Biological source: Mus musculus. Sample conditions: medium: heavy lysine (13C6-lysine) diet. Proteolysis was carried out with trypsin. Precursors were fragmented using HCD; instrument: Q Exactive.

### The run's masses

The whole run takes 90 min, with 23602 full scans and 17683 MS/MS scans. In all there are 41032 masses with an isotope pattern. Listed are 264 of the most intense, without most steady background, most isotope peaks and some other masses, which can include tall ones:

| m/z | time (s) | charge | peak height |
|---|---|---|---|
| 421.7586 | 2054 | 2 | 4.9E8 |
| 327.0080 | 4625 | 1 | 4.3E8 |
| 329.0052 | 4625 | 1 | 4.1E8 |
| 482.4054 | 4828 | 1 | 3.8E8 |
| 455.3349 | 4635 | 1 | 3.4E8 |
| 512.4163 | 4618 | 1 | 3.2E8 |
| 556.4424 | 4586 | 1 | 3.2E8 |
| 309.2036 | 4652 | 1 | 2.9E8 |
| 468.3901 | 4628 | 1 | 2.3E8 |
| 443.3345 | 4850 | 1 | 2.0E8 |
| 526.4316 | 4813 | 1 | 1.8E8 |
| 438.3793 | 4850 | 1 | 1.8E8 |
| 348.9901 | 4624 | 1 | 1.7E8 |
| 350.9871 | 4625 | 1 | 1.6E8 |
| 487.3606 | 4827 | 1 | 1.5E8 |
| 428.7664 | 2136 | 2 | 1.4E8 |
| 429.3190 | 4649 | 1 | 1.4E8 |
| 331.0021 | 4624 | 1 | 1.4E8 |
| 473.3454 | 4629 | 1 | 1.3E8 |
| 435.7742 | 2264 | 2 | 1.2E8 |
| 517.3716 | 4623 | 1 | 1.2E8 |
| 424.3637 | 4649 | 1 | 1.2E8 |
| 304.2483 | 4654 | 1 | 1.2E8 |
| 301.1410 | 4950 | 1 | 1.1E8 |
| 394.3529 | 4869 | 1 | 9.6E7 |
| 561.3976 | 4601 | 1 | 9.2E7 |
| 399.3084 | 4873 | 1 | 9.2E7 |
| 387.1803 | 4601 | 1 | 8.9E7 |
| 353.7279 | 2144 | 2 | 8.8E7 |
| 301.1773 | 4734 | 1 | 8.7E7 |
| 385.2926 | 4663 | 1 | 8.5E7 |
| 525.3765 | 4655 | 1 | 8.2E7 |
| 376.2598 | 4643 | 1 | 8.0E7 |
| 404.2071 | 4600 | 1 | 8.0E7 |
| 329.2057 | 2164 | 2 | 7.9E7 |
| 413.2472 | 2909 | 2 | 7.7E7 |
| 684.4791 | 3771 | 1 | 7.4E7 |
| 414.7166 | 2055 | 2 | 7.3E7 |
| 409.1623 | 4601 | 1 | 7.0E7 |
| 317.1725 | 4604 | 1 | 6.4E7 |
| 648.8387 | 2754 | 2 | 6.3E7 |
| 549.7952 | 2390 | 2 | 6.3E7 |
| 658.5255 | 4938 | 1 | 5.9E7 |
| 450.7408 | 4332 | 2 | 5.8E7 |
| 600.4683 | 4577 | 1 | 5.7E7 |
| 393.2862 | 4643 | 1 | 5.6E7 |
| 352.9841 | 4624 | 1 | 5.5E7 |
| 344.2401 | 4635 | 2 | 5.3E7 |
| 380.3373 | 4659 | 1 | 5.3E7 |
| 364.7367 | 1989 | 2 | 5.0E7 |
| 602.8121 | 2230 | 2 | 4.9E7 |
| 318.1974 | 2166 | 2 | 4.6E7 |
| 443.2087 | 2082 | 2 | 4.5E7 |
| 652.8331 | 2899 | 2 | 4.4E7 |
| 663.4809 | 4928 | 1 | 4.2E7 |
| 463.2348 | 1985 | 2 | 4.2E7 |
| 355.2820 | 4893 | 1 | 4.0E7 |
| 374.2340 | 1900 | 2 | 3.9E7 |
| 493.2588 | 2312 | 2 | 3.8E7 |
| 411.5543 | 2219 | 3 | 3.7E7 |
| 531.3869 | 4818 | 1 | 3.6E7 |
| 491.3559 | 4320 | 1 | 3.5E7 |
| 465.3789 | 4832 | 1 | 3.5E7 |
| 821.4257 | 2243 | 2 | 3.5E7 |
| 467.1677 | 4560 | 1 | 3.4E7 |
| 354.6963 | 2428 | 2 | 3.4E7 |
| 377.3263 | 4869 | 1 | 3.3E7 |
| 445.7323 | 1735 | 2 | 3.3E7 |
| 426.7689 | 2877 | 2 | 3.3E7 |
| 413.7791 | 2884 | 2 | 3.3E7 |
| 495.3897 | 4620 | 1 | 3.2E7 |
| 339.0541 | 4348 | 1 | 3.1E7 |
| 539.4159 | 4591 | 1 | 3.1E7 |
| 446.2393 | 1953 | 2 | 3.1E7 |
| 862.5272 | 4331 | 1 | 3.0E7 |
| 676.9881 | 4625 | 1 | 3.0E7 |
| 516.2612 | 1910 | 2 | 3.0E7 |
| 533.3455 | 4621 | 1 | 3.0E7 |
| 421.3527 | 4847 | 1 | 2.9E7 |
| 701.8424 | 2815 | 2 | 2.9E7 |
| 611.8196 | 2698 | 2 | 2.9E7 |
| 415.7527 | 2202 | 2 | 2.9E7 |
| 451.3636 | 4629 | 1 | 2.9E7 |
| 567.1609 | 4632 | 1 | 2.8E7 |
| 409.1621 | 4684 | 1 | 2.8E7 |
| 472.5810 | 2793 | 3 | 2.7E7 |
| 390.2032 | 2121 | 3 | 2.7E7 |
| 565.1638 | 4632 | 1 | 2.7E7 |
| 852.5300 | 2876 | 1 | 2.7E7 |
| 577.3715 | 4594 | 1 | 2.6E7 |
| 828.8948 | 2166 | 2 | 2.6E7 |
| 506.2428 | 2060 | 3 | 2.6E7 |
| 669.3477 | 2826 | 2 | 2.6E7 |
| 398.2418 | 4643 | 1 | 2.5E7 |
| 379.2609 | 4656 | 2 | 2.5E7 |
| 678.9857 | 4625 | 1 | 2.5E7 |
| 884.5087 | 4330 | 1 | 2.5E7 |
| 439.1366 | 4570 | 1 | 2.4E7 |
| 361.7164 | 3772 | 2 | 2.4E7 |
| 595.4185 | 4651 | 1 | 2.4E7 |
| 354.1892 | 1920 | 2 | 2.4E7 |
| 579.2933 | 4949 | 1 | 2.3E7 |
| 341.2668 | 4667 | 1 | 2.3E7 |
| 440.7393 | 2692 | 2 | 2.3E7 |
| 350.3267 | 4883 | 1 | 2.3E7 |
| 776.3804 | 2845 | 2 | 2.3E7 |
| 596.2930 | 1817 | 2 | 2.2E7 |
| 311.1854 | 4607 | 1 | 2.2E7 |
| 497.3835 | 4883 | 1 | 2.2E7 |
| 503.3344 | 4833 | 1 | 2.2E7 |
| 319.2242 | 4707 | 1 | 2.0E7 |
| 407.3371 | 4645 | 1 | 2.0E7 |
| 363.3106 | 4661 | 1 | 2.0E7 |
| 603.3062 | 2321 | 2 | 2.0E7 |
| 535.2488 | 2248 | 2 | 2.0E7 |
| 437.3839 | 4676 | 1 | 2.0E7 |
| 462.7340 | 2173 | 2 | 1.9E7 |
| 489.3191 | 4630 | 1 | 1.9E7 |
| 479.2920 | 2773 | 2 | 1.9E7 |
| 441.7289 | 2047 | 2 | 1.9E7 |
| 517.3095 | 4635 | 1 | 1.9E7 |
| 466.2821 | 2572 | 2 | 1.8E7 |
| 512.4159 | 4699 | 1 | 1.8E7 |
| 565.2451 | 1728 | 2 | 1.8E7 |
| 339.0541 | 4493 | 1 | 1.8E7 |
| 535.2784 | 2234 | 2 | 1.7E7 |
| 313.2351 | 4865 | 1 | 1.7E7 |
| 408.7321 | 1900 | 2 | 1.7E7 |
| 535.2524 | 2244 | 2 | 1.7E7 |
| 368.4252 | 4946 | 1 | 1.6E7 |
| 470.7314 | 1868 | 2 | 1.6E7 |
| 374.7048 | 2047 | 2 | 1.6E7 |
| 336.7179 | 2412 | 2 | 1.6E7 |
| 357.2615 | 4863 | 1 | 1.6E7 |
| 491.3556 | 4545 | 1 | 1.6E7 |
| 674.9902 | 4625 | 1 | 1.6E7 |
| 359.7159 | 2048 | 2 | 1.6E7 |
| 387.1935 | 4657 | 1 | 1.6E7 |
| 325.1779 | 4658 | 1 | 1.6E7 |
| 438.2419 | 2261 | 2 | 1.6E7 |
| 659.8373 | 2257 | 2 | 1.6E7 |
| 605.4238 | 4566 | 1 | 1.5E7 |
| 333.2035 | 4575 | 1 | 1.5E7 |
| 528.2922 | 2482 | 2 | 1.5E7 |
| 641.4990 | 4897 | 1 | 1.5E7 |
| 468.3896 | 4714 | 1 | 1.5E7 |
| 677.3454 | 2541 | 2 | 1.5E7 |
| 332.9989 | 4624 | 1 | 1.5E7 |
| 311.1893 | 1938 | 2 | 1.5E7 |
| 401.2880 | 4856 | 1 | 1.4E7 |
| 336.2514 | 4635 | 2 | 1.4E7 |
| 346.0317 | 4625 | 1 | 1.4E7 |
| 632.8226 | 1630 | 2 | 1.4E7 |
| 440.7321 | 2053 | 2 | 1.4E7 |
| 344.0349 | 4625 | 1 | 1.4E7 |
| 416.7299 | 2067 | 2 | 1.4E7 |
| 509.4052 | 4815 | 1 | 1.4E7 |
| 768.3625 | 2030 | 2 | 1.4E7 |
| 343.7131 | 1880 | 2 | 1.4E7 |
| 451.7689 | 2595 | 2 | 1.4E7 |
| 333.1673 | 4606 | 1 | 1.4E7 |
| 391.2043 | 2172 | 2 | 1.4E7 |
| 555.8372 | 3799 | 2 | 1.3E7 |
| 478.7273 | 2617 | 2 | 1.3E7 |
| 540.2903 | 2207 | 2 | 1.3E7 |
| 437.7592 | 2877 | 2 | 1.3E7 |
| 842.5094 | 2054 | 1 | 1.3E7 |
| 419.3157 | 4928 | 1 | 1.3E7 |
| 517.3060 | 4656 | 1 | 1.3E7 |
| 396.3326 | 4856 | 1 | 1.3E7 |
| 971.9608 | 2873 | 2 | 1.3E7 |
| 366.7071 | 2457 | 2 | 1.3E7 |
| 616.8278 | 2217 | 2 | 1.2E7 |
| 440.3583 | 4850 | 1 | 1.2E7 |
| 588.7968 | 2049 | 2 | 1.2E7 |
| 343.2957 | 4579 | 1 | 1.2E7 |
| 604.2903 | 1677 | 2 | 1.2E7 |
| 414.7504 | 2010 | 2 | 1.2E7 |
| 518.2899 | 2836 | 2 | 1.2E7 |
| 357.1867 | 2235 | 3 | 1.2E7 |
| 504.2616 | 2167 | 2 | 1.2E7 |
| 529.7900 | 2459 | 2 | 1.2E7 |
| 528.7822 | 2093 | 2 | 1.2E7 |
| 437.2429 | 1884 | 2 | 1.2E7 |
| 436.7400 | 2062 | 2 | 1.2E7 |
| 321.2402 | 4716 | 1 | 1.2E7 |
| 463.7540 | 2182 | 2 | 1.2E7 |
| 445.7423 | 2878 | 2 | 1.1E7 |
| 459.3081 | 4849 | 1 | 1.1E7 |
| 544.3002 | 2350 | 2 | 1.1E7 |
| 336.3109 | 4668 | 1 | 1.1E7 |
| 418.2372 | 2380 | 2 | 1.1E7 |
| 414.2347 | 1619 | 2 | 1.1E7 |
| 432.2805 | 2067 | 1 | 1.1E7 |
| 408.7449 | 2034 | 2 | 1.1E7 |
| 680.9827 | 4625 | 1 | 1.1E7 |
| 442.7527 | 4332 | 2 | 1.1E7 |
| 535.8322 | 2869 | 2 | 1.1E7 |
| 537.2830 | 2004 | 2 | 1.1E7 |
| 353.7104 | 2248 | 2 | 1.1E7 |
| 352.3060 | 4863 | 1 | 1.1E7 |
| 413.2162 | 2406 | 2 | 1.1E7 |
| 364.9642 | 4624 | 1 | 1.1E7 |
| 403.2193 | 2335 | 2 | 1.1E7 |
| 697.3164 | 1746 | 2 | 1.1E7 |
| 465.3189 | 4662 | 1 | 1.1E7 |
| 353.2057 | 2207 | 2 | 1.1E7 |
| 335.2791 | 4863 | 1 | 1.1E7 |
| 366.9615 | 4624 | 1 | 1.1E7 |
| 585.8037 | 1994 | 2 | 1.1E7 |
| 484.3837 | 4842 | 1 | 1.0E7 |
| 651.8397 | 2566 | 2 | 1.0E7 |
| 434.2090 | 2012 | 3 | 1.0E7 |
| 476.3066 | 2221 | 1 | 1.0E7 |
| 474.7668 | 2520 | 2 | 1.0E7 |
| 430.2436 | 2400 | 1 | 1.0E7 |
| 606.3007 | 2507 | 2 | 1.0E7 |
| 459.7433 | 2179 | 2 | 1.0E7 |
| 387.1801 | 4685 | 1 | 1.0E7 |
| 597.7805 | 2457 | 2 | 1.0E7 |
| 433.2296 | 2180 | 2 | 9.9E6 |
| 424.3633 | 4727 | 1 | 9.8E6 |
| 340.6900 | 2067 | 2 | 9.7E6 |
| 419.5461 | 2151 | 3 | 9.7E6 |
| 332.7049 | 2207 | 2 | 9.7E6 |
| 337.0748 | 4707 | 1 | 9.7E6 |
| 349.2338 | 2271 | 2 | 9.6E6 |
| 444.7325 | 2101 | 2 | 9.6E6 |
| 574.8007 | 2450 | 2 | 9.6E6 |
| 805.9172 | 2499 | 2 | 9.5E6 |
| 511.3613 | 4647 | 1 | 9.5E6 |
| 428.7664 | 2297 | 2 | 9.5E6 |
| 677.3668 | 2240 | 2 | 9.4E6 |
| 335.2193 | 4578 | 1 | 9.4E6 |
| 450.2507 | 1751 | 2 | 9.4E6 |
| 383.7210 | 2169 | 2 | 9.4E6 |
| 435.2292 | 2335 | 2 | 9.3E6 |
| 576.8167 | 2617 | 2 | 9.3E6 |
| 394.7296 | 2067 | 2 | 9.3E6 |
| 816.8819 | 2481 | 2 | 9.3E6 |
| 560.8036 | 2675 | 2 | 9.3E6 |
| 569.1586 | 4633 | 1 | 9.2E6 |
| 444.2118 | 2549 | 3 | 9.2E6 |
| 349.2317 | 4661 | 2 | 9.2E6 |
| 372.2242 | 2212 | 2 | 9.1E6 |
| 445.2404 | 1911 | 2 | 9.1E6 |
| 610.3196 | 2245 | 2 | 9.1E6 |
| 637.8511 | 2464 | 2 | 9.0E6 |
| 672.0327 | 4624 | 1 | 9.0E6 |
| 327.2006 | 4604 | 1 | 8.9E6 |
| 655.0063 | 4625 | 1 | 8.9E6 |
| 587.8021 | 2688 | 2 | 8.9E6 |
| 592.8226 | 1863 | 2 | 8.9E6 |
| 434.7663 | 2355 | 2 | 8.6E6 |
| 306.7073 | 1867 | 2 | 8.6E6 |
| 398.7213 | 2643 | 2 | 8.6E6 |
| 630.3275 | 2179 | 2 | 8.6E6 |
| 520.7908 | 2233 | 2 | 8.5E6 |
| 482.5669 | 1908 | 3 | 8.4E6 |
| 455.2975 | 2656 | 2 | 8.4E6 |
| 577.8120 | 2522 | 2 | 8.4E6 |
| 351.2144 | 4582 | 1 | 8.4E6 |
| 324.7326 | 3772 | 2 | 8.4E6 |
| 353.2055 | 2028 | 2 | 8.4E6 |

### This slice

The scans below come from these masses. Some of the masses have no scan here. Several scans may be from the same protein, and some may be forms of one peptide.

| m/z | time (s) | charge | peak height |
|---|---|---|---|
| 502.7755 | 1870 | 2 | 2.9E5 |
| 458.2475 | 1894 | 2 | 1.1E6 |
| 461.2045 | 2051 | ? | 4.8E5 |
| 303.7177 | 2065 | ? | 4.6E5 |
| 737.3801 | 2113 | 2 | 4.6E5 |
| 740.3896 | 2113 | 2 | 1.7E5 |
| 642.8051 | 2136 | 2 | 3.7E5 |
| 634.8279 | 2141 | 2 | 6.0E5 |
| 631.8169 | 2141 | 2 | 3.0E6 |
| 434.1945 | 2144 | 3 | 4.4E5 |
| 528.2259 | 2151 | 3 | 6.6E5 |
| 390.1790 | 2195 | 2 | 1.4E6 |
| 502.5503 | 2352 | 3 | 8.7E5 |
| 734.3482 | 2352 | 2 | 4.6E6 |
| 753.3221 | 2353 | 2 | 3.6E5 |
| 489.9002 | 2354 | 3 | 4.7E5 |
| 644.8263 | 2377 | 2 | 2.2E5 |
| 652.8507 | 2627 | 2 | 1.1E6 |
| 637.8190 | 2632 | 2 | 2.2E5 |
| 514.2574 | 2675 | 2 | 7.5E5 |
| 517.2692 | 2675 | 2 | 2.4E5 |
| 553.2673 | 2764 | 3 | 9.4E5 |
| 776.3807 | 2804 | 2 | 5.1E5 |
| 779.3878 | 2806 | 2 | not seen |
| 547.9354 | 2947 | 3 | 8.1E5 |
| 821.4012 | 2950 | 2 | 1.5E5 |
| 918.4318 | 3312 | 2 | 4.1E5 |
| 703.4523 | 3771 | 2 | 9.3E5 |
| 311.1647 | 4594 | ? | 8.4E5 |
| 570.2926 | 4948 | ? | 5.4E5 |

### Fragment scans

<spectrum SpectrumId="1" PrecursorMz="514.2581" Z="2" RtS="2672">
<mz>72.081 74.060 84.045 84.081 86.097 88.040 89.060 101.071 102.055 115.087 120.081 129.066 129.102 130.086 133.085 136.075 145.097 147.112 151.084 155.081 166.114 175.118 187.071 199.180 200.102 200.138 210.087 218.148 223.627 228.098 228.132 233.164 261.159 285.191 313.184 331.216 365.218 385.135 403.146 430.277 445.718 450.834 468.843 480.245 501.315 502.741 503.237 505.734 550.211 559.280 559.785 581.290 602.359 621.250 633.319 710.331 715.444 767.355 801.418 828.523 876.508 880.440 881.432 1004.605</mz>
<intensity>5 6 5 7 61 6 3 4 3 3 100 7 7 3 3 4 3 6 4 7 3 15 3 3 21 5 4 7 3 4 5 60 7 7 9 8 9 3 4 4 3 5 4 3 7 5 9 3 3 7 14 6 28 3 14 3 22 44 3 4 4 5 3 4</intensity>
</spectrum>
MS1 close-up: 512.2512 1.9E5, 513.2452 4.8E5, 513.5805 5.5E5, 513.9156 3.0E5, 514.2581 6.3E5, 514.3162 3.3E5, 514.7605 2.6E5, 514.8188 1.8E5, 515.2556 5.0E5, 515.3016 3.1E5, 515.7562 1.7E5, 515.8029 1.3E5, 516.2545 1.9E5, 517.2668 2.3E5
Top candidate: FLGETDFAK
Est. probability: 0.99
Peak labels: 147.112 [y(1)], 218.148 [y(2)], 365.218 [y(3)], 480.245 [y(4)], 581.290 [y(5)], 710.331 [y(6)], 767.355 [y(7)], 880.440 [y(8)], 261.159 [b(2)], 129.102 [y(1)-H2O], 130.086 [y(1)-NH3], 200.138 [y(2)-H2O], 233.164 [a(2)], 187.071 [internal GE], 403.146 [internal GETD], 74.060 [T immonium], 84.045 [E-H2O immonium], 84.081 [K-NH3 immonium], 86.097 [L/I immonium], 88.040 [D immonium], 102.055 [E immonium], 120.081 [F immonium]

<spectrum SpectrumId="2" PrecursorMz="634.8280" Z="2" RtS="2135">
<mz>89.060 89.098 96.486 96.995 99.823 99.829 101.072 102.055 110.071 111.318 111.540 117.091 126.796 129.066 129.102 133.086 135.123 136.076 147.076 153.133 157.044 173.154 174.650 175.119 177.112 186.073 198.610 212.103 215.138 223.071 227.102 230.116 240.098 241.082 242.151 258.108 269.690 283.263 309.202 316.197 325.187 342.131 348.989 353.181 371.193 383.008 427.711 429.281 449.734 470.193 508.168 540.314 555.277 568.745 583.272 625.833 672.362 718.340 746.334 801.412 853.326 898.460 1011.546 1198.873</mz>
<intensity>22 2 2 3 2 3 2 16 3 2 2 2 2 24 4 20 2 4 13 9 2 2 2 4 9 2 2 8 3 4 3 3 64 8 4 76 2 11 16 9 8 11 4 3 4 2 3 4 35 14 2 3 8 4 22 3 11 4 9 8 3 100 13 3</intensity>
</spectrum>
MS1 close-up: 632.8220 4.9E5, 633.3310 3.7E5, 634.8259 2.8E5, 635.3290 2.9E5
Top candidate: EQIPEDQLYK[Label:13C(6)]
Est. probability: 0.99
Peak labels: 153.133 [y(1)], 316.197 [y(2)], 429.281 [y(3)], 672.362 [y(5)], 801.412 [y(6)], 898.460 [y(7)], 449.734 [y(7) 2+], 1011.546 [y(8)], 258.108 [b(2)], 371.193 [b(3)], 135.123 [y(1)-H2O], 540.314 [y(4)-NH3], 240.098 [b(2)-H2O], 241.082 [b(2)-NH3], 353.181 [b(3)-H2O], 102.055 [a(1)], 230.116 [a(2)], 227.102 [internal PE], 242.151 [internal QI], 342.131 [internal PED], 583.272 [internal PEDQL], 746.334 [internal PEDQLY], 101.072 [Q immonium], 136.076 [Y immonium]

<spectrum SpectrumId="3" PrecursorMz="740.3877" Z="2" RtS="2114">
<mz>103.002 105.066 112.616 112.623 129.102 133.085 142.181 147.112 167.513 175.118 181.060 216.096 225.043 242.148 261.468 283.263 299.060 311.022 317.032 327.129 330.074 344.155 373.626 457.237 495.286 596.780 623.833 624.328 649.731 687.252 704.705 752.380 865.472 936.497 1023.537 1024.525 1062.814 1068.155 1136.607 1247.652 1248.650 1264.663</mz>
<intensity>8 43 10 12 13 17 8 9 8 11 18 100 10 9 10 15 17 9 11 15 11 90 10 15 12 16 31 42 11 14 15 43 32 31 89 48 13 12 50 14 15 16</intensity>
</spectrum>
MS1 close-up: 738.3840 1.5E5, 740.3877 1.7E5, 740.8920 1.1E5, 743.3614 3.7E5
Top candidate: SQQLSALQEENVK[Label:13C(6)]
Est. probability: 0.99
Peak labels: 495.286 [y(4)], 624.328 [y(5)], 752.380 [y(6)], 865.472 [y(7)], 936.497 [y(8)], 1023.537 [y(9)], 1136.607 [y(10)], 1264.663 [y(11)], 216.096 [b(2)], 344.155 [b(3)], 457.237 [b(4)], 1247.652 [y(11)-NH3], 623.833 [y(11)-H2O 2+], 327.129 [b(3)-NH3], 242.148 [internal QL], 1248.650 [y(11)-NH3 isotope]

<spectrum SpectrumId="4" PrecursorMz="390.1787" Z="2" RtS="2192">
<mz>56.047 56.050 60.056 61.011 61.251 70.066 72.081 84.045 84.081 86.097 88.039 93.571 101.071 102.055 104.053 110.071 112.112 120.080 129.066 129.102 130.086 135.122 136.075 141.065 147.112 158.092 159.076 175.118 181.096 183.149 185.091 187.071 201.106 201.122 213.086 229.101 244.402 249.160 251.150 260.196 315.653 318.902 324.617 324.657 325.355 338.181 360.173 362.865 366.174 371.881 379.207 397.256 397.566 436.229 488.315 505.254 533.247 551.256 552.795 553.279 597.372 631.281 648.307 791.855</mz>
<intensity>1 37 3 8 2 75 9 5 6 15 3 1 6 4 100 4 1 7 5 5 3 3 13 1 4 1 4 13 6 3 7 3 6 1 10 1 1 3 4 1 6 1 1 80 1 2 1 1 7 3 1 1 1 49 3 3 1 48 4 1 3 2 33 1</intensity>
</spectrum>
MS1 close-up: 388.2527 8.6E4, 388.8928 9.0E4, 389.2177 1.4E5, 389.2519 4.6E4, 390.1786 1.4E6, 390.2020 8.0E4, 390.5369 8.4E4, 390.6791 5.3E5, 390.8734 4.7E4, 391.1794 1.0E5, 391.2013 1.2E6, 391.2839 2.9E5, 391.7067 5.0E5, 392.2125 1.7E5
Top candidate: MPDGGFR
Est. probability: 0.99
Peak labels: 175.118 [y(1)], 379.207 [y(3)], 436.229 [y(4)], 551.256 [y(5)], 648.307 [y(6)], 324.657 [y(6) 2+], 229.101 [b(2)], 158.092 [y(1)-NH3], 533.247 [y(5)-H2O], 631.281 [y(6)-NH3], 315.653 [y(6)-H2O 2+], 201.106 [a(2)], 185.091 [internal PD-CO], 213.086 [internal PD], 70.066 [P immonium], 88.039 [D immonium], 104.053 [M immonium], 120.080 [F immonium]

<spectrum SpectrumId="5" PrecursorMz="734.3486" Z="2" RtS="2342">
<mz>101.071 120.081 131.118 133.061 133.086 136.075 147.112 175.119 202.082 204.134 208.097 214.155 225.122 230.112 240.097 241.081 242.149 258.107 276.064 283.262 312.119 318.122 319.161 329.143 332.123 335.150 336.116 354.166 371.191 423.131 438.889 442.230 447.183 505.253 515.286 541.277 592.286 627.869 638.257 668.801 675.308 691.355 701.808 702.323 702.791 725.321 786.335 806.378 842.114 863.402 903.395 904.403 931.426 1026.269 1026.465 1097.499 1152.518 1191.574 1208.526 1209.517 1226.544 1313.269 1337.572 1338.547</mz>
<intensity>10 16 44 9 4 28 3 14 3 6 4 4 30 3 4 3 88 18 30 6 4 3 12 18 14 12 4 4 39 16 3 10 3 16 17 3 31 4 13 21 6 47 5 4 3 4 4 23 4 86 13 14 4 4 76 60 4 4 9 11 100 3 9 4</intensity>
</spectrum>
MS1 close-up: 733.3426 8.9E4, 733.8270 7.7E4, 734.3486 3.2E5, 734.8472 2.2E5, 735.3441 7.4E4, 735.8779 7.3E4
Top candidate: IQEAYGDVSGLC[Carbamidomethyl]R
Est. probability: 0.99
Peak labels: 175.119 [y(1)], 335.150 [y(2)], 505.253 [y(4)], 592.286 [y(5)], 691.355 [y(6)], 806.378 [y(7)], 863.402 [y(8)], 1026.465 [y(9)], 1097.499 [y(10)], 1226.544 [y(11)], 242.149 [b(2)], 371.191 [b(3)], 442.230 [b(4)], 318.122 [y(2)-NH3], 1208.526 [y(11)-H2O], 1209.517 [y(11)-NH3], 1337.572 [y(12)-NH3], 668.801 [y(12)-H2O 2+], 225.122 [b(2)-NH3], 354.166 [b(3)-NH3], 214.155 [a(2)], 230.112 [internal QE-CO], 240.097 [internal QE-H2O], 258.107 [internal QE], 329.143 [internal QEA], 336.116 [internal YGD], 101.071 [Q immonium], 136.075 [Y immonium]
Likely co-fragmented peptide: DC[Carbamidomethyl]FLQQC[Carbamidomethyl]PVDGK (2+), giving 147.112 [y(1)], 204.134 [y(2)], 276.064 [b(2)], 319.161 [y(3)], 423.131 [b(3)], 675.308 [y(6)], 931.426 [y(8)], 1191.574 [y(10)]

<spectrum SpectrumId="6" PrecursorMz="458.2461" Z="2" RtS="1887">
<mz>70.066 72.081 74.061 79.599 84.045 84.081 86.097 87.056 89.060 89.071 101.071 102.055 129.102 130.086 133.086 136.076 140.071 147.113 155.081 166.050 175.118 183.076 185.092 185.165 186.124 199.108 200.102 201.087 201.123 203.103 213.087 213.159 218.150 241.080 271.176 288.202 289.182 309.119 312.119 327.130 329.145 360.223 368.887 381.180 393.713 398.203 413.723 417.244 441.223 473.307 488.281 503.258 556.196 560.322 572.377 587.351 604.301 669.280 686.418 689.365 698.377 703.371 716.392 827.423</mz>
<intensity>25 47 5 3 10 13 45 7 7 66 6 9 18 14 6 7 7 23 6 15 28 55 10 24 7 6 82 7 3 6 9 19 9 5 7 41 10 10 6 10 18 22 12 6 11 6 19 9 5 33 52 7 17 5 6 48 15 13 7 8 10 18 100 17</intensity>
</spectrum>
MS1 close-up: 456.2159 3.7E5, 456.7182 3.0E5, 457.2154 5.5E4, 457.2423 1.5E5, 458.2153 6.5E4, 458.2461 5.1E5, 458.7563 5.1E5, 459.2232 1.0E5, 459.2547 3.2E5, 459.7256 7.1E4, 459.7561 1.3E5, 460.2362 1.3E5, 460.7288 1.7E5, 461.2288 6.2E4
Top candidate: AQEVAELR
Est. probability: 0.99
Peak labels: 175.118 [y(1)], 288.202 [y(2)], 417.244 [y(3)], 488.281 [y(4)], 587.351 [y(5)], 716.392 [y(6)], 200.102 [b(2)], 329.145 [b(3)], 271.176 [y(2)-NH3], 698.377 [y(6)-H2O], 827.423 [y(7)-NH3], 413.723 [y(7)-H2O 2+], 183.076 [b(2)-NH3], 312.119 [b(3)-NH3], 201.087 [internal AE], 72.081 [V immonium], 84.045 [E-H2O immonium], 86.097 [L/I immonium], 101.071 [Q immonium], 102.055 [E immonium]
Likely co-fragmented peptide: ETNVLAAAK (2+), giving 147.113 [y(1)], 218.150 [y(2)], 360.223 [y(4)], 473.307 [y(5)], 572.377 [y(6)], 686.418 [y(7)]

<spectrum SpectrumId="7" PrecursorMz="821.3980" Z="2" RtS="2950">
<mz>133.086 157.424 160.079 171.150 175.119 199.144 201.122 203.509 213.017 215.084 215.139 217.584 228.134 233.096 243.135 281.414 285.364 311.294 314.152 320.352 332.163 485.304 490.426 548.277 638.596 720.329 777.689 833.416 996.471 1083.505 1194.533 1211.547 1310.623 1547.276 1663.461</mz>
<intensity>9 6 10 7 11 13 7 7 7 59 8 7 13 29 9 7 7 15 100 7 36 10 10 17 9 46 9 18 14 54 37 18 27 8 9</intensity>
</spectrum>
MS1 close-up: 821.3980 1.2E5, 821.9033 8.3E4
Top candidate: MTVVQSYLGDTHYK
Est. probability: 0.99
Peak labels: 548.277 [y(4)], 720.329 [y(6)], 833.416 [y(7)], 996.471 [y(8)], 1083.505 [y(9)], 1211.547 [y(10)], 1310.623 [y(11)], 233.096 [b(2)], 332.163 [b(3)], 1194.533 [y(10)-NH3], 215.084 [b(2)-H2O], 314.152 [b(3)-H2O], 171.150 [internal VV-CO], 199.144 [internal VV], 201.122 [internal TV], 228.134 [internal VQ]

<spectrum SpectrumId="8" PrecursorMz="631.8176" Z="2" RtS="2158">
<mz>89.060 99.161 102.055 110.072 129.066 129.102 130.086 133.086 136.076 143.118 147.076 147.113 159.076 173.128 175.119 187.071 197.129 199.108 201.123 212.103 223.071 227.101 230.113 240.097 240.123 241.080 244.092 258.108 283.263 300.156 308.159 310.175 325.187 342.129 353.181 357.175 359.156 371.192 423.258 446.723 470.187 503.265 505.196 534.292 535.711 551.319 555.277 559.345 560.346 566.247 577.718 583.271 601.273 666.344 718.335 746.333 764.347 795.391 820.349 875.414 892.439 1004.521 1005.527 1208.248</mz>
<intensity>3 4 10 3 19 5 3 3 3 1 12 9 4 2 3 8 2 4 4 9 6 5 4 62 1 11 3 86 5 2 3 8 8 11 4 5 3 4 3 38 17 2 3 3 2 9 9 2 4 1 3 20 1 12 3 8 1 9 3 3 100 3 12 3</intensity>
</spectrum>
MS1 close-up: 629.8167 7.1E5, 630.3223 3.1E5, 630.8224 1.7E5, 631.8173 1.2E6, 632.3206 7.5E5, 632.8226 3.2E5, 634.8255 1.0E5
Relative to scan 2, this peptide measures about 6.02 Da lighter. Recurring here: that scan's b(2) and b(3). Moved by the same mass: scan 2's y(1) to 147.113, y(2) to 310.175, y(3) to 423.258, y(5) to 666.344, y(6) to 795.391.
Top candidate: EQIPEDQLYK
Est. probability: 0.99
Peak labels: 147.113 [y(1)], 310.175 [y(2)], 423.258 [y(3)], 551.319 [y(4)], 666.344 [y(5)], 795.391 [y(6)], 892.439 [y(7)], 446.723 [y(7) 2+], 1005.527 [y(8)], 503.265 [y(8) 2+], 258.108 [b(2)], 371.192 [b(3)], 129.102 [y(1)-H2O], 130.086 [y(1)-NH3], 534.292 [y(4)-NH3], 875.414 [y(7)-NH3], 240.097 [b(2)-H2O], 241.080 [b(2)-NH3], 353.181 [b(3)-H2O], 102.055 [a(1)], 230.113 [a(2)], 199.108 [internal PE-CO], 227.101 [internal PE], 244.092 [internal DQ], 342.129 [internal PED], 357.175 [internal DQL], 470.187 [internal PEDQ], 583.271 [internal PEDQL], 746.333 [internal PEDQLY], 136.076 [Y immonium]

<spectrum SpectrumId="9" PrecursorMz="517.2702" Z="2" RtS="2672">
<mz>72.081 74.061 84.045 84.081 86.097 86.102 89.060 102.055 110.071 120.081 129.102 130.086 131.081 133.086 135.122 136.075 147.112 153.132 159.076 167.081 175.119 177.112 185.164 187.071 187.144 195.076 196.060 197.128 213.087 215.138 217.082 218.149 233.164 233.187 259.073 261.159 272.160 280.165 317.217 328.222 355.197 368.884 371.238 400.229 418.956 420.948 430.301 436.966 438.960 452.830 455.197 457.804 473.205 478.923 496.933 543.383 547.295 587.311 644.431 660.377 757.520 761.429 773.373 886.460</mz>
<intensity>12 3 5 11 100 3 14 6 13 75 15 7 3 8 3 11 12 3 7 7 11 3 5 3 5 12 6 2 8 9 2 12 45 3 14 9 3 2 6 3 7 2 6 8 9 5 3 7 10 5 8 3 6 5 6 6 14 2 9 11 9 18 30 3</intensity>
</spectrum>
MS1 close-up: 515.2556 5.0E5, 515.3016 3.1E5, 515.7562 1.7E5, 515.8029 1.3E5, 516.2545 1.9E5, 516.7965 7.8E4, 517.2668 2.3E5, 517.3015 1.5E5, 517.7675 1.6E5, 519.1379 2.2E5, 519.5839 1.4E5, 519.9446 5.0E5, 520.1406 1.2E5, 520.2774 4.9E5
Top candidate: FLGETDFAK[Label:13C(6)]
Est. probability: 0.50
Peak labels: 153.132 [y(1)], 371.238 [y(3)], 587.311 [y(5)], 773.373 [y(7)], 886.460 [y(8)], 261.159 [b(2)], 135.122 [y(1)-H2O], 233.164 [a(2)], 159.076 [internal GE-CO], 187.071 [internal GE], 217.082 [internal TD], 74.061 [T immonium], 84.045 [E-H2O immonium], 86.097 [L/I immonium], 102.055 [E immonium], 120.081 [F immonium]

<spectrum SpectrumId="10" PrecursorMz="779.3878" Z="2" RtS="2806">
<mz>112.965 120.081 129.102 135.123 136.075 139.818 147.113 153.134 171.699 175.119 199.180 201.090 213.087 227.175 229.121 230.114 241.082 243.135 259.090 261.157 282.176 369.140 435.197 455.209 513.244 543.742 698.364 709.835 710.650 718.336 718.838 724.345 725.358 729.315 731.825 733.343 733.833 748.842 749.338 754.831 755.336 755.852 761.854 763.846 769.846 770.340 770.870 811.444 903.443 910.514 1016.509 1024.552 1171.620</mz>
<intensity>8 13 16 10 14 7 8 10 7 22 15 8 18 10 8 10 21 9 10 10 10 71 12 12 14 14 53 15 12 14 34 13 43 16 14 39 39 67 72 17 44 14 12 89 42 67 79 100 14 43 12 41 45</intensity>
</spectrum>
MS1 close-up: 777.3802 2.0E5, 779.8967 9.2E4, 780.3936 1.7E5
Top candidate: EEQFNVLSSELEK[Label:13C(6)]
Est. probability: 0.99
Peak labels: 153.134 [y(1)], 282.176 [y(2)], 698.364 [y(6)], 811.444 [y(7)], 910.514 [y(8)], 1024.552 [y(9)], 1171.620 [y(10)], 259.090 [b(2)], 135.123 [y(1)-H2O], 241.082 [b(2)-H2O], 369.140 [b(3)-H2O], 729.315 [b(6)-H2O], 770.870 [p-NH3 2+], 120.081 [F immonium]

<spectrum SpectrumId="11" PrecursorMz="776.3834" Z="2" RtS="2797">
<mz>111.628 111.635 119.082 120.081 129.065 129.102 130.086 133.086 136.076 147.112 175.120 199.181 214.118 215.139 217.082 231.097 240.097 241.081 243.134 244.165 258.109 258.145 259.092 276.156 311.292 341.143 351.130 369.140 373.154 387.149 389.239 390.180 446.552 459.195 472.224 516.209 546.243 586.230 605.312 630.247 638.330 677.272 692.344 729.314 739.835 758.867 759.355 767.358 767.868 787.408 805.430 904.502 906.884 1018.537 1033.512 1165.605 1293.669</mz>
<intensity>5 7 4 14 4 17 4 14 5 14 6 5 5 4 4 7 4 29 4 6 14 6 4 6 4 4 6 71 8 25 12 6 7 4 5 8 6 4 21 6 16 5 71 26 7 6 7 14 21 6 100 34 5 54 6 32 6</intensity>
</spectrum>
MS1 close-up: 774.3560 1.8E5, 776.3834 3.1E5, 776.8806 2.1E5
Compared with scan 10, the neutral mass is about 6.01 Da lighter. Shared peaks include scan 10's b(2). Shifted by that mass: scan 10's y(6) to 692.344, y(7) to 805.430, y(8) to 904.502, y(9) to 1018.537, y(10) to 1165.605.
Top candidate: EEQFNVLSSELEK
Est. probability: 0.99
Peak labels: 147.112 [y(1)], 276.156 [y(2)], 389.239 [y(3)], 605.312 [y(5)], 692.344 [y(6)], 805.430 [y(7)], 904.502 [y(8)], 1018.537 [y(9)], 1165.605 [y(10)], 1293.669 [y(11)], 259.092 [b(2)], 387.149 [b(3)], 129.102 [y(1)-H2O], 130.086 [y(1)-NH3], 258.145 [y(2)-H2O], 638.330 [y(11)-H2O 2+], 241.081 [b(2)-H2O], 369.140 [b(3)-H2O], 516.209 [b(4)-H2O], 630.247 [b(5)-H2O], 729.314 [b(6)-H2O], 231.097 [a(2)], 767.868 [p-NH3 2+], 214.118 [internal NV], 215.139 [internal EL-CO], 217.082 [internal SE], 240.097 [internal EQ-H2O], 243.134 [internal EL], 258.109 [internal EQ], 120.081 [F immonium]

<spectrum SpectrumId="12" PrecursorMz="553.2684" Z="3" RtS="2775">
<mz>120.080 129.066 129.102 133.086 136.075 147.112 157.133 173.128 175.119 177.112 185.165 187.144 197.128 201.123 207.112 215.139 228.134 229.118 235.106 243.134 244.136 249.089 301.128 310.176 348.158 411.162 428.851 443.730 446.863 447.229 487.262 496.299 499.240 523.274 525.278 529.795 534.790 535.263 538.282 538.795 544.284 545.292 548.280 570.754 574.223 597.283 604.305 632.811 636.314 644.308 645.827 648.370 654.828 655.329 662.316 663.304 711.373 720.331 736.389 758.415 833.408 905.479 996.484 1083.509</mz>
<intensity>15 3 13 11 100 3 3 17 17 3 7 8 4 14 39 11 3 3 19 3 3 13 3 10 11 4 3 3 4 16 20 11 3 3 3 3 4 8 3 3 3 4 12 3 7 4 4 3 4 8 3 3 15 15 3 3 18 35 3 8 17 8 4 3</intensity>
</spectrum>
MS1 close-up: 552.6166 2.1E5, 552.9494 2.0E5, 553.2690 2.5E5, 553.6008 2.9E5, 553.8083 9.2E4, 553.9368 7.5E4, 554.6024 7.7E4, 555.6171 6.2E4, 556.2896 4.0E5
Compared with scan 7, the neutral mass is about 16.00 Da heavier. The peaks in common include that scan's y(4), y(6), y(7), y(8) and y(9). Shifted by that mass: that scan's b(3) to 348.158.
Top candidate: M[Oxidation]TVVQSYLGDTHYK
Est. probability: 0.99
Peak labels: 147.112 [y(1)], 310.176 [y(2)], 548.280 [y(4)], 663.304 [y(5)], 720.331 [y(6)], 833.408 [y(7)], 996.484 [y(8)], 1083.509 [y(9)], 249.089 [b(2)], 348.158 [b(3)], 447.229 [b(4)], 662.316 [b(6)], 129.102 [y(1)-H2O], 597.283 [y(10)-H2O 2+], 644.308 [b(6)-H2O], 411.162 [internal GDTH], 136.075 [Y immonium]

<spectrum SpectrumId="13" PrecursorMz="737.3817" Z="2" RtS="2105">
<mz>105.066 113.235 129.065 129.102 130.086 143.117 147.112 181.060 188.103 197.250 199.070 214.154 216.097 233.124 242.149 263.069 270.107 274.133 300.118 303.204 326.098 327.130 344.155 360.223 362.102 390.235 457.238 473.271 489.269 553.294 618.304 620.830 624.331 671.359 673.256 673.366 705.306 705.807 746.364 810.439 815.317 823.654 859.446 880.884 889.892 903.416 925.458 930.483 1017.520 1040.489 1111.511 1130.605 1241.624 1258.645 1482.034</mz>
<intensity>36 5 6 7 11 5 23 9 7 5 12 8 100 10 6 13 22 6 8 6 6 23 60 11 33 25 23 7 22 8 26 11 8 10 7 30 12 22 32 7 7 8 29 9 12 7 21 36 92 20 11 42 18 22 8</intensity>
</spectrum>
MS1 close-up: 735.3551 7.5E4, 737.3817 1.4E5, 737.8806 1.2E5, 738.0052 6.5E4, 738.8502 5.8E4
Relative to scan 3, the neutral mass is about 6.01 Da lighter. Shared peaks include scan 3's b(2), b(3) and b(4). Shifted by that mass: that scan's y(4) to 489.269, y(5) to 618.304, y(6) to 746.364, y(7) to 859.446, y(8) to 930.483.
Top candidate: SQQLSALQEENVK
Est. probability: 0.99
Peak labels: 147.112 [y(1)], 360.223 [y(3)], 489.269 [y(4)], 618.304 [y(5)], 746.364 [y(6)], 859.446 [y(7)], 930.483 [y(8)], 1017.520 [y(9)], 1130.605 [y(10)], 1258.645 [y(11)], 216.097 [b(2)], 344.155 [b(3)], 457.238 [b(4)], 129.102 [y(1)-H2O], 130.086 [y(1)-NH3], 1241.624 [y(11)-NH3], 620.830 [y(11)-H2O 2+], 199.070 [b(2)-NH3], 327.130 [b(3)-NH3], 188.103 [a(2)], 214.154 [internal QL-CO], 242.149 [internal QL]

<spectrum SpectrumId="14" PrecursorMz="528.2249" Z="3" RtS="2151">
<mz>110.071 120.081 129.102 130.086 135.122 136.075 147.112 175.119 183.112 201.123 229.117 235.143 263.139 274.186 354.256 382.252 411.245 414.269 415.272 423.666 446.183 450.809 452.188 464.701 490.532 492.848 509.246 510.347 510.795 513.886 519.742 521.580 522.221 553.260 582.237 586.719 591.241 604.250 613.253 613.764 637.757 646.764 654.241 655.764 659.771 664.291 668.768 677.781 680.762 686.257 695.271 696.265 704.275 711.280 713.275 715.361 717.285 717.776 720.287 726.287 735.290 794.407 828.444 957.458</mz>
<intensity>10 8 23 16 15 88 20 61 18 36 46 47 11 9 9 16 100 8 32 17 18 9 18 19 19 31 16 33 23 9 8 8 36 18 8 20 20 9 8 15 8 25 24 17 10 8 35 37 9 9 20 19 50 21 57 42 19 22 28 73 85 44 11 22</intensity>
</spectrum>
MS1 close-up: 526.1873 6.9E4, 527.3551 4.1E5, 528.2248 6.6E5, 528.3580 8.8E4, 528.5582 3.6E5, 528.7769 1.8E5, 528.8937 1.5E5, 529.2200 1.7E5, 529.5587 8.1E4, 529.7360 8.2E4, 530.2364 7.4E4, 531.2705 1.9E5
Top candidate: IDESSLTGESDHVR and a calcium ion in place of two protons (+37.947 Da), position not fixed by the fragments
Est. probability: 0.40
Peak labels: 175.119 [y(1)], 274.186 [y(2)], 411.245 [y(3)], 613.253 [y(11) 2+], 677.781 [y(12) 2+], 452.188 [y(12) 3+], 735.290 [y(13) 2+], 490.532 [y(13) 3+], 229.117 [b(2)], 509.246 [y(4)-NH3], 604.250 [y(11)-H2O 2+], 668.768 [y(12)-H2O 2+], 726.287 [y(13)-H2O 2+], 201.123 [a(2)], 522.221 [p-H2O 3+], 110.071 [H immonium]

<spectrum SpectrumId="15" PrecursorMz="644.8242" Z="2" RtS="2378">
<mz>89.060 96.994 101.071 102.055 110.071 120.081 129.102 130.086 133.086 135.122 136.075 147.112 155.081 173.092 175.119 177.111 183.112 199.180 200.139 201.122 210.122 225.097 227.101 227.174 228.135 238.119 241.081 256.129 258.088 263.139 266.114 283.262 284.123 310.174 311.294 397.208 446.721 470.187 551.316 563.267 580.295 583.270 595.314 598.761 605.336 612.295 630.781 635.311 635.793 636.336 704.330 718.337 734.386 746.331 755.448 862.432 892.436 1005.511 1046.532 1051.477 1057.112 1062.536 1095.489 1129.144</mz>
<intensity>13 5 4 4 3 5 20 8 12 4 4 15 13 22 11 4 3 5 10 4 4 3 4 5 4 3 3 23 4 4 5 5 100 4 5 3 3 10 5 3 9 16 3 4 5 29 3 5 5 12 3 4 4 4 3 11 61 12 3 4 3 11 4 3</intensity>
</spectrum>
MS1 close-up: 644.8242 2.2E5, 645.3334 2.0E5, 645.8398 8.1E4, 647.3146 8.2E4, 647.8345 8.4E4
Against scan 8, this peptide measures about 26.01 Da heavier. Shared peaks include that scan's y(1), y(2), y(4), y(7), y(7) 2+ and y(8). Moved by the same mass: scan 8's b(2) to 284.123, b(3) to 397.208.
Top candidate: [Delta:H(2)C(2)]-EQIPEDQLYK
Est. probability: 0.85
Peak labels: 147.112 [y(1)], 310.174 [y(2)], 551.316 [y(4)], 892.436 [y(7)], 446.721 [y(7) 2+], 1005.511 [y(8)], 284.123 [b(2)], 397.208 [b(3)], 129.102 [y(1)-H2O], 130.086 [y(1)-NH3], 266.114 [b(2)-H2O], 256.129 [a(2)], 227.101 [internal PE], 470.187 [internal PEDQ], 583.270 [internal PEDQL], 746.331 [internal PEDQLY], 101.071 [Q immonium], 102.055 [E immonium], 136.075 [Y immonium]

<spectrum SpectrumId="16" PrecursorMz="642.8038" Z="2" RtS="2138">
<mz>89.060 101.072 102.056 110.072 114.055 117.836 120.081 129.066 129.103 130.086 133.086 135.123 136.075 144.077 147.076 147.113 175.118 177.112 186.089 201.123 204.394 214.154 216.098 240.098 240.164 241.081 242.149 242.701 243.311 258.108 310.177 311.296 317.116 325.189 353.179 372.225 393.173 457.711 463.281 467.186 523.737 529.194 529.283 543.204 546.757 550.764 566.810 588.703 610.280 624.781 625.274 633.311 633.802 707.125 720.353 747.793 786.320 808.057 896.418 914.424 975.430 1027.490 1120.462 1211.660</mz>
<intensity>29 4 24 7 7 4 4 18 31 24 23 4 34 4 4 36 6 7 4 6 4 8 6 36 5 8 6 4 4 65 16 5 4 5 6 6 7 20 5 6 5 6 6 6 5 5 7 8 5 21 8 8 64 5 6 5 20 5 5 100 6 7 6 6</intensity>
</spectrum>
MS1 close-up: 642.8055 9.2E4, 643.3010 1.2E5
Top candidate: EQIPEDQLYK with a sodium ion in place of a proton (+21.982 Da) (unlocalised)
Est. probability: 0.40
Peak labels: 147.113 [y(1)], 310.177 [y(2)], 914.424 [y(7)], 457.711 [y(7) 2+], 1027.490 [y(8)], 258.108 [b(2)], 975.430 [b(8)], 129.103 [y(1)-H2O], 130.086 [y(1)-NH3], 896.418 [y(7)-H2O], 240.098 [b(2)-H2O], 241.081 [b(2)-NH3], 353.179 [b(3)-H2O], 102.056 [a(1)], 633.802 [p-H2O 2+], 214.154 [internal QI-CO], 242.149 [internal QI], 101.072 [Q immonium], 136.075 [Y immonium]

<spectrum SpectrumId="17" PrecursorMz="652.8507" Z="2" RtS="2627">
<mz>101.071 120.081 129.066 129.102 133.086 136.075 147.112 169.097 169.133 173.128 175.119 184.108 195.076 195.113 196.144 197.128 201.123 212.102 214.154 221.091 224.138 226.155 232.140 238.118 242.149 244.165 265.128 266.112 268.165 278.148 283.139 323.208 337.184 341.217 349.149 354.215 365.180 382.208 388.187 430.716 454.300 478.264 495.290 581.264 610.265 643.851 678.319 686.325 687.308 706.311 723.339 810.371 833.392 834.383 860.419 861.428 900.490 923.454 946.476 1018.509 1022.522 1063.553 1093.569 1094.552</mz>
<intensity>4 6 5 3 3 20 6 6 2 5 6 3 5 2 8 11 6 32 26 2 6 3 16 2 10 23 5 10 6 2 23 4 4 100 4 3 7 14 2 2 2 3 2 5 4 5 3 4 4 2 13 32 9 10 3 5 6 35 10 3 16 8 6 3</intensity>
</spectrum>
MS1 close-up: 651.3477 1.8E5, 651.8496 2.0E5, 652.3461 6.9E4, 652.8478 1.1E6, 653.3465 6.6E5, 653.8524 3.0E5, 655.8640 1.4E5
Top candidate: QIYGQNFIPPK
Est. probability: 0.99
Peak labels: 147.112 [y(1)], 244.165 [y(2)], 341.217 [y(3)], 454.300 [y(4)], 900.490 [y(8)], 1063.553 [y(9)], 242.149 [b(2)], 129.102 [y(1)-H2O], 226.155 [y(2)-H2O], 323.208 [y(3)-H2O], 224.138 [b(2)-H2O], 388.187 [b(3)-NH3], 686.325 [b(6)-H2O], 687.308 [b(6)-NH3], 833.392 [b(7)-H2O], 834.383 [b(7)-NH3], 946.476 [b(8)-H2O], 101.071 [a(1)], 214.154 [a(2)], 643.851 [p-H2O 2+], 195.113 [internal PP], 221.091 [internal YG], 349.149 [internal YGQ], 120.081 [F immonium], 136.075 [Y immonium]
Likely co-fragmented peptide: NPAVLSAASFDGR (2+), giving 175.119 [y(1)], 212.102 [b(2)], 232.140 [y(2)], 283.139 [b(3)], 382.208 [b(4)], 495.290 [b(5)], 581.264 [y(5)], 723.339 [y(7)], 810.371 [y(8)], 923.454 [y(9)], 1022.522 [y(10)]

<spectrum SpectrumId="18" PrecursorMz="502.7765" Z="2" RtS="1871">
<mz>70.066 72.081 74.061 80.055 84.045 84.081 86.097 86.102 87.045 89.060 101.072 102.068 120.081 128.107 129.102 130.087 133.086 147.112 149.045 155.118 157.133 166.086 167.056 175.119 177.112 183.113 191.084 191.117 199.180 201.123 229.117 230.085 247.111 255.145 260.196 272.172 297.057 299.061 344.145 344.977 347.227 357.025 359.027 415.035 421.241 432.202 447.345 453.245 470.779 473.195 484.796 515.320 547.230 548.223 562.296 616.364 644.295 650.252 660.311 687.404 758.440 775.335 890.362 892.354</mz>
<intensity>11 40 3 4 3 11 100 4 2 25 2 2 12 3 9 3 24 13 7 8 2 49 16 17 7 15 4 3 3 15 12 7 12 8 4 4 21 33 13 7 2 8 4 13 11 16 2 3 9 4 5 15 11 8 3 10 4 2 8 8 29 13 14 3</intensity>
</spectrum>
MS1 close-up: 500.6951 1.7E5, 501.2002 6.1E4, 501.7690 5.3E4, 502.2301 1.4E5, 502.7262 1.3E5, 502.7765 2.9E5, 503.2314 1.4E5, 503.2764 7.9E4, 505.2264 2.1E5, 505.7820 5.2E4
Top candidate: VM[Oxidation]AATPASLK
Est. probability: 0.99
Peak labels: 147.112 [y(1)], 260.196 [y(2)], 347.227 [y(3)], 515.320 [y(5)], 616.364 [y(6)], 687.404 [y(7)], 758.440 [y(8)], 453.245 [y(9) 2+], 247.111 [b(2)], 129.102 [y(1)-H2O], 130.087 [y(1)-NH3], 421.241 [y(9)-CH4SO 2+], 183.113 [b(2)-CH4SO], 470.779 [p-CH4SO 2+], 70.066 [P immonium], 72.081 [V immonium], 74.061 [T immonium], 84.081 [K-NH3 immonium], 86.097 [L/I immonium]
Likely co-fragmented peptide: LDDLDC[Carbamidomethyl]PR (2+), giving 175.119 [y(1)], 229.117 [b(2)], 272.172 [y(2)], 344.145 [b(3)], 432.202 [y(3)], 547.230 [y(4)], 660.311 [y(5)], 775.335 [y(6)], 890.362 [y(7)]

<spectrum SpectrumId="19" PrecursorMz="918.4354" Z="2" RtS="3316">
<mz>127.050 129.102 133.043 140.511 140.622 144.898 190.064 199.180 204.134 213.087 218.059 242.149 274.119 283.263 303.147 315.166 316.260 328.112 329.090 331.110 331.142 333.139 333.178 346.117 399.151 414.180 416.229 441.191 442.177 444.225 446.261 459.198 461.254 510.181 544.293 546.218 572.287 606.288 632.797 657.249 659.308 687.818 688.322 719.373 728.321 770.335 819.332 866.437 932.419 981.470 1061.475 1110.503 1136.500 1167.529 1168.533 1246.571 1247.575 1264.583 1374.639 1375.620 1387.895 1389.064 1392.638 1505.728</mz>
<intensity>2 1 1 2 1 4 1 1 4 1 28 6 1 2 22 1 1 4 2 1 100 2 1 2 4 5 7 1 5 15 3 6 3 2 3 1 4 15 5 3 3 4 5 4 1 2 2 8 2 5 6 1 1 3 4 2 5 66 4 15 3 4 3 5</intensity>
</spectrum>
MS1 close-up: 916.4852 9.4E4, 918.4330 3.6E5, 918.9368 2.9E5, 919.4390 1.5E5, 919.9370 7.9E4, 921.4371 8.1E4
Top candidate: C[Carbamidomethyl]GIIQPGEDFLC[Carbamidomethyl]LEGK
Est. probability: 0.99
Peak labels: 204.134 [y(2)], 333.178 [y(3)], 446.261 [y(4)], 606.288 [y(5)], 719.373 [y(6)], 866.437 [y(7)], 981.470 [y(8)], 1110.503 [y(9)], 1167.529 [y(10)], 1264.583 [y(11)], 632.797 [y(11) 2+], 1392.638 [y(12)], 1505.728 [y(13)], 218.059 [b(2)], 331.142 [b(3)], 444.225 [b(4)], 572.287 [b(5)], 129.102 [y(1)-H2O], 315.166 [y(3)-H2O], 1246.571 [y(11)-H2O], 1247.575 [y(11)-NH3], 1374.639 [y(12)-H2O], 1375.620 [y(12)-NH3], 687.818 [y(12)-H2O 2+], 688.322 [y(12)-NH3 2+], 133.043 [a(1)], 190.064 [a(2)], 303.147 [a(3)], 416.229 [a(4)], 544.293 [a(5)], 242.149 [internal IQ], 274.119 [internal LC[Carbamidomethyl]], 399.151 [internal PGED], 546.218 [internal PGEDF], 1168.533 [y(10) isotope]

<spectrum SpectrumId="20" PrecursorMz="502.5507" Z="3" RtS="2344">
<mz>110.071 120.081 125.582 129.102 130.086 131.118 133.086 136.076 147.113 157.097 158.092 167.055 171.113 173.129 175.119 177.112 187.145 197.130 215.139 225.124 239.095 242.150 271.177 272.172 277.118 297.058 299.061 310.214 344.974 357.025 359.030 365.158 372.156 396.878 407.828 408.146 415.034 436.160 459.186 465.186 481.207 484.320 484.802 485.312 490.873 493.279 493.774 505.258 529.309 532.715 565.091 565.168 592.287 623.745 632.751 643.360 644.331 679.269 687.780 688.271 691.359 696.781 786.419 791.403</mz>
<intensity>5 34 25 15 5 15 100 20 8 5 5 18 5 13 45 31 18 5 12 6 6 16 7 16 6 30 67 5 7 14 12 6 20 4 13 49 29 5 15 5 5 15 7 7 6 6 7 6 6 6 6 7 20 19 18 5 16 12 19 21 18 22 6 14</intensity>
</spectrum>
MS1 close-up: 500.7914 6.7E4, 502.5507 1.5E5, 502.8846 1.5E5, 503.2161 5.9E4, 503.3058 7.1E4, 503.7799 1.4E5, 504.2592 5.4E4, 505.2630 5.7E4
Against scan 5, the neutral mass is about 37.95 Da heavier. Recurring here: that scan's b(2), y(1), y(4), y(5) and y(6).
Top candidate: IQEAYGDVSGLC[Carbamidomethyl]R and a calcium ion in place of two protons (+37.947 Da), position not fixed by the fragments
Est. probability: 0.90
Peak labels: 175.119 [y(1)], 505.258 [y(4)], 592.287 [y(5)], 691.359 [y(6)], 532.715 [y(9) 2+], 632.751 [y(11) 2+], 696.781 [y(12) 2+], 242.150 [b(2)], 158.092 [y(1)-NH3], 623.745 [y(11)-H2O 2+], 687.780 [y(12)-H2O 2+], 688.271 [y(12)-NH3 2+], 225.124 [b(2)-NH3], 136.076 [Y immonium]

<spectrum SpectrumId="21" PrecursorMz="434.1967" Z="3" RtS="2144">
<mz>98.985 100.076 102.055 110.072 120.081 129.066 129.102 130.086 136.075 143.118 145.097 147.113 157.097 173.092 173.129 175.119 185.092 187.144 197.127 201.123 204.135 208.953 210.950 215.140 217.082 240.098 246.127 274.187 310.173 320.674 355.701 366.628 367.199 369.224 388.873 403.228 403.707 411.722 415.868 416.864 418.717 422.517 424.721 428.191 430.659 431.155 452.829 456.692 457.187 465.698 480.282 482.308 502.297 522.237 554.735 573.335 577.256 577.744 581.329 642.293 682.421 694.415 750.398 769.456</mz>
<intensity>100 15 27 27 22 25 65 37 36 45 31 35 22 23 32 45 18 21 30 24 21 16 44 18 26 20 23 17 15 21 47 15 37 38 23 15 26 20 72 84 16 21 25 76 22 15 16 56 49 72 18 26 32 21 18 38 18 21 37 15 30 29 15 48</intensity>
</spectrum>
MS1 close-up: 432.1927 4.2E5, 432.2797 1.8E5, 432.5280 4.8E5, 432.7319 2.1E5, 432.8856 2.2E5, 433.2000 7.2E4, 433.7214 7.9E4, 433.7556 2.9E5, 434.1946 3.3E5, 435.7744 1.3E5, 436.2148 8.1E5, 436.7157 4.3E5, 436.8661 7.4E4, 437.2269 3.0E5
Top candidate: EQIPEDQLYK + a calcium ion in place of two protons (+37.947 Da) (site open)
Est. probability: 0.40
Peak labels: 147.113 [y(1)], 310.173 [y(2)], 465.698 [y(7) 2+], 522.237 [y(8) 2+], 129.102 [y(1)-H2O], 130.086 [y(1)-NH3], 456.692 [y(7)-H2O 2+], 457.187 [y(7)-NH3 2+], 577.256 [y(9)-H2O 2+], 577.744 [y(9)-NH3 2+], 240.098 [b(2)-H2O], 102.055 [a(1)], 428.191 [p-H2O 3+], 136.075 [Y immonium]

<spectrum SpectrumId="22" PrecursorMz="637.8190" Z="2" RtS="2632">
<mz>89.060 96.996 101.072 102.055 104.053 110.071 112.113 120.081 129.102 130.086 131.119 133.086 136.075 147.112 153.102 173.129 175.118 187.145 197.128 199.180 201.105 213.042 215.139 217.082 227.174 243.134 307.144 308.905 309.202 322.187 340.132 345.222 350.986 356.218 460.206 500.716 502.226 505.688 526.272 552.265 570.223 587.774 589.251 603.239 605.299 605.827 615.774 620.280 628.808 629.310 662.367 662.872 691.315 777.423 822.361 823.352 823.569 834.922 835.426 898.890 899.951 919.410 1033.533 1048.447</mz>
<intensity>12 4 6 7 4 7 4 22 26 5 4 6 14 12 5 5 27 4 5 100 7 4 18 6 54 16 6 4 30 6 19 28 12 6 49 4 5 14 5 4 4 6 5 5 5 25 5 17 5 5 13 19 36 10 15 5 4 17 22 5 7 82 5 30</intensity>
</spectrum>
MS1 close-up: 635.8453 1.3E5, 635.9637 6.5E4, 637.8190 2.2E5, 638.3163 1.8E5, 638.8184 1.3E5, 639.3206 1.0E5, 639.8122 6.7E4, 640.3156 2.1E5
Top candidate: IIEPMAC[Carbamidomethyl]DGLR
Est. probability: 0.99
Peak labels: 175.118 [y(1)], 345.222 [y(3)], 620.280 [y(5)], 691.315 [y(6)], 822.361 [y(7)], 919.410 [y(8)], 460.206 [y(8) 2+], 1048.447 [y(9)], 227.174 [b(2)], 356.218 [b(3)], 199.180 [a(2)], 628.808 [p-H2O 2+], 215.139 [internal IE-CO], 243.134 [internal IE], 102.055 [E immonium], 104.053 [M immonium], 629.310 [p-H2O 2+ isotope]

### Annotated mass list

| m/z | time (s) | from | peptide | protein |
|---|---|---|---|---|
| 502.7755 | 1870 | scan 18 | VM[Oxidation]AATPASLK | Clip1 |
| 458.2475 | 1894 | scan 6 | AQEVAELR | Clip1 |
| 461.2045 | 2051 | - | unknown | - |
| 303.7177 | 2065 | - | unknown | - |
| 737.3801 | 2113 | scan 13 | SQQLSALQEENVK | Clip1 |
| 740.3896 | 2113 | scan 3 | SQQLSALQEENVK[Label:13C(6)] | Clip1 |
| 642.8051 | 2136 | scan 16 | EQIPEDQLYK plus a sodium ion in place of a proton (+21.982 Da), site not determined (only a guess) | Atp2b3, if the peptide is right |
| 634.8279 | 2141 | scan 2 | EQIPEDQLYK[Label:13C(6)] | Atp2b3 |
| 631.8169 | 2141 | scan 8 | EQIPEDQLYK | Atp2b3 |
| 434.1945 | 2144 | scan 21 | EQIPEDQLYK, carrying a calcium ion in place of two protons (+37.947 Da) at an undetermined site (only a guess) | Atp2b3, if the peptide is right |
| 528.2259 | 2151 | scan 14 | IDESSLTGESDHVR plus a calcium ion in place of two protons (+37.947 Da), site not determined (only a guess) | Atp2b3, if the peptide is right |
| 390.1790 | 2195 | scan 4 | MPDGGFR | Atp2b3 |
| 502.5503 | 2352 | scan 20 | IQEAYGDVSGLC[Carbamidomethyl]R with a calcium ion in place of two protons (+37.947 Da); the site is not settled | Atp2b3 |
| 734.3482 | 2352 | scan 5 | IQEAYGDVSGLC[Carbamidomethyl]R | Atp2b3 |
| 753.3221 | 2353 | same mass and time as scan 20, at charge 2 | IQEAYGDVSGLC[Carbamidomethyl]R plus a calcium ion in place of two protons (+37.947 Da), site not determined | Atp2b3 |
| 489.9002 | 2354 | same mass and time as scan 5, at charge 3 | IQEAYGDVSGLC[Carbamidomethyl]R | Atp2b3 |
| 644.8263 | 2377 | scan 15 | [Delta:H(2)C(2)]-EQIPEDQLYK | Atp2b3 |
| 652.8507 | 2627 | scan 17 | QIYGQNFIPPK | Atp2b3 |
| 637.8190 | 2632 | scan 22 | IIEPMAC[Carbamidomethyl]DGLR | Atp2b3 |
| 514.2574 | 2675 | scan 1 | FLGETDFAK | Clip1 |
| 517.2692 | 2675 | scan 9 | FLGETDFAK[Label:13C(6)] (only a guess) | Clip1, if the peptide is right |
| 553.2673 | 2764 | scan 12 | M[Oxidation]TVVQSYLGDTHYK | Atp2b3 |
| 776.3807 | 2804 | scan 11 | EEQFNVLSSELEK | Clip1 |
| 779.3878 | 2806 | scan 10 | EEQFNVLSSELEK[Label:13C(6)] | Clip1 |
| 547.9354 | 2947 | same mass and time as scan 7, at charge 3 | MTVVQSYLGDTHYK | Atp2b3 |
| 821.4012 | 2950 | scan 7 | MTVVQSYLGDTHYK | Atp2b3 |
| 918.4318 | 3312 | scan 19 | C[Carbamidomethyl]GIIQPGEDFLC[Carbamidomethyl]LEGK | Atp2b3 |
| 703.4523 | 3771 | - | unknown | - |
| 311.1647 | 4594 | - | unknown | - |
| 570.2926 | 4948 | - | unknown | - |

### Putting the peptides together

- Scans 1, 3, 6, 10, 11, 13 and 18: 5 peptides of CAP-Gly domain-containing linker protein 1 (Clip1, Q922J3). These scans cover residues 229-237, 298-307, 476-483, 838-850 and 1122-1134 of its 1391 residues. Scan 9 may belong here too.
- Scans 2, 4, 5, 7, 8, 12, 15, 17, 19, 20 and 22: 7 peptides of Calcium-transporting ATPase (Atp2b3, A2ALL9). These scans cover residues 49-61, 83-93, 483-496, 563-572, 589-595, 634-644 and 719-734 of its 1173 residues. Scans 14, 16 and 21 may belong here too.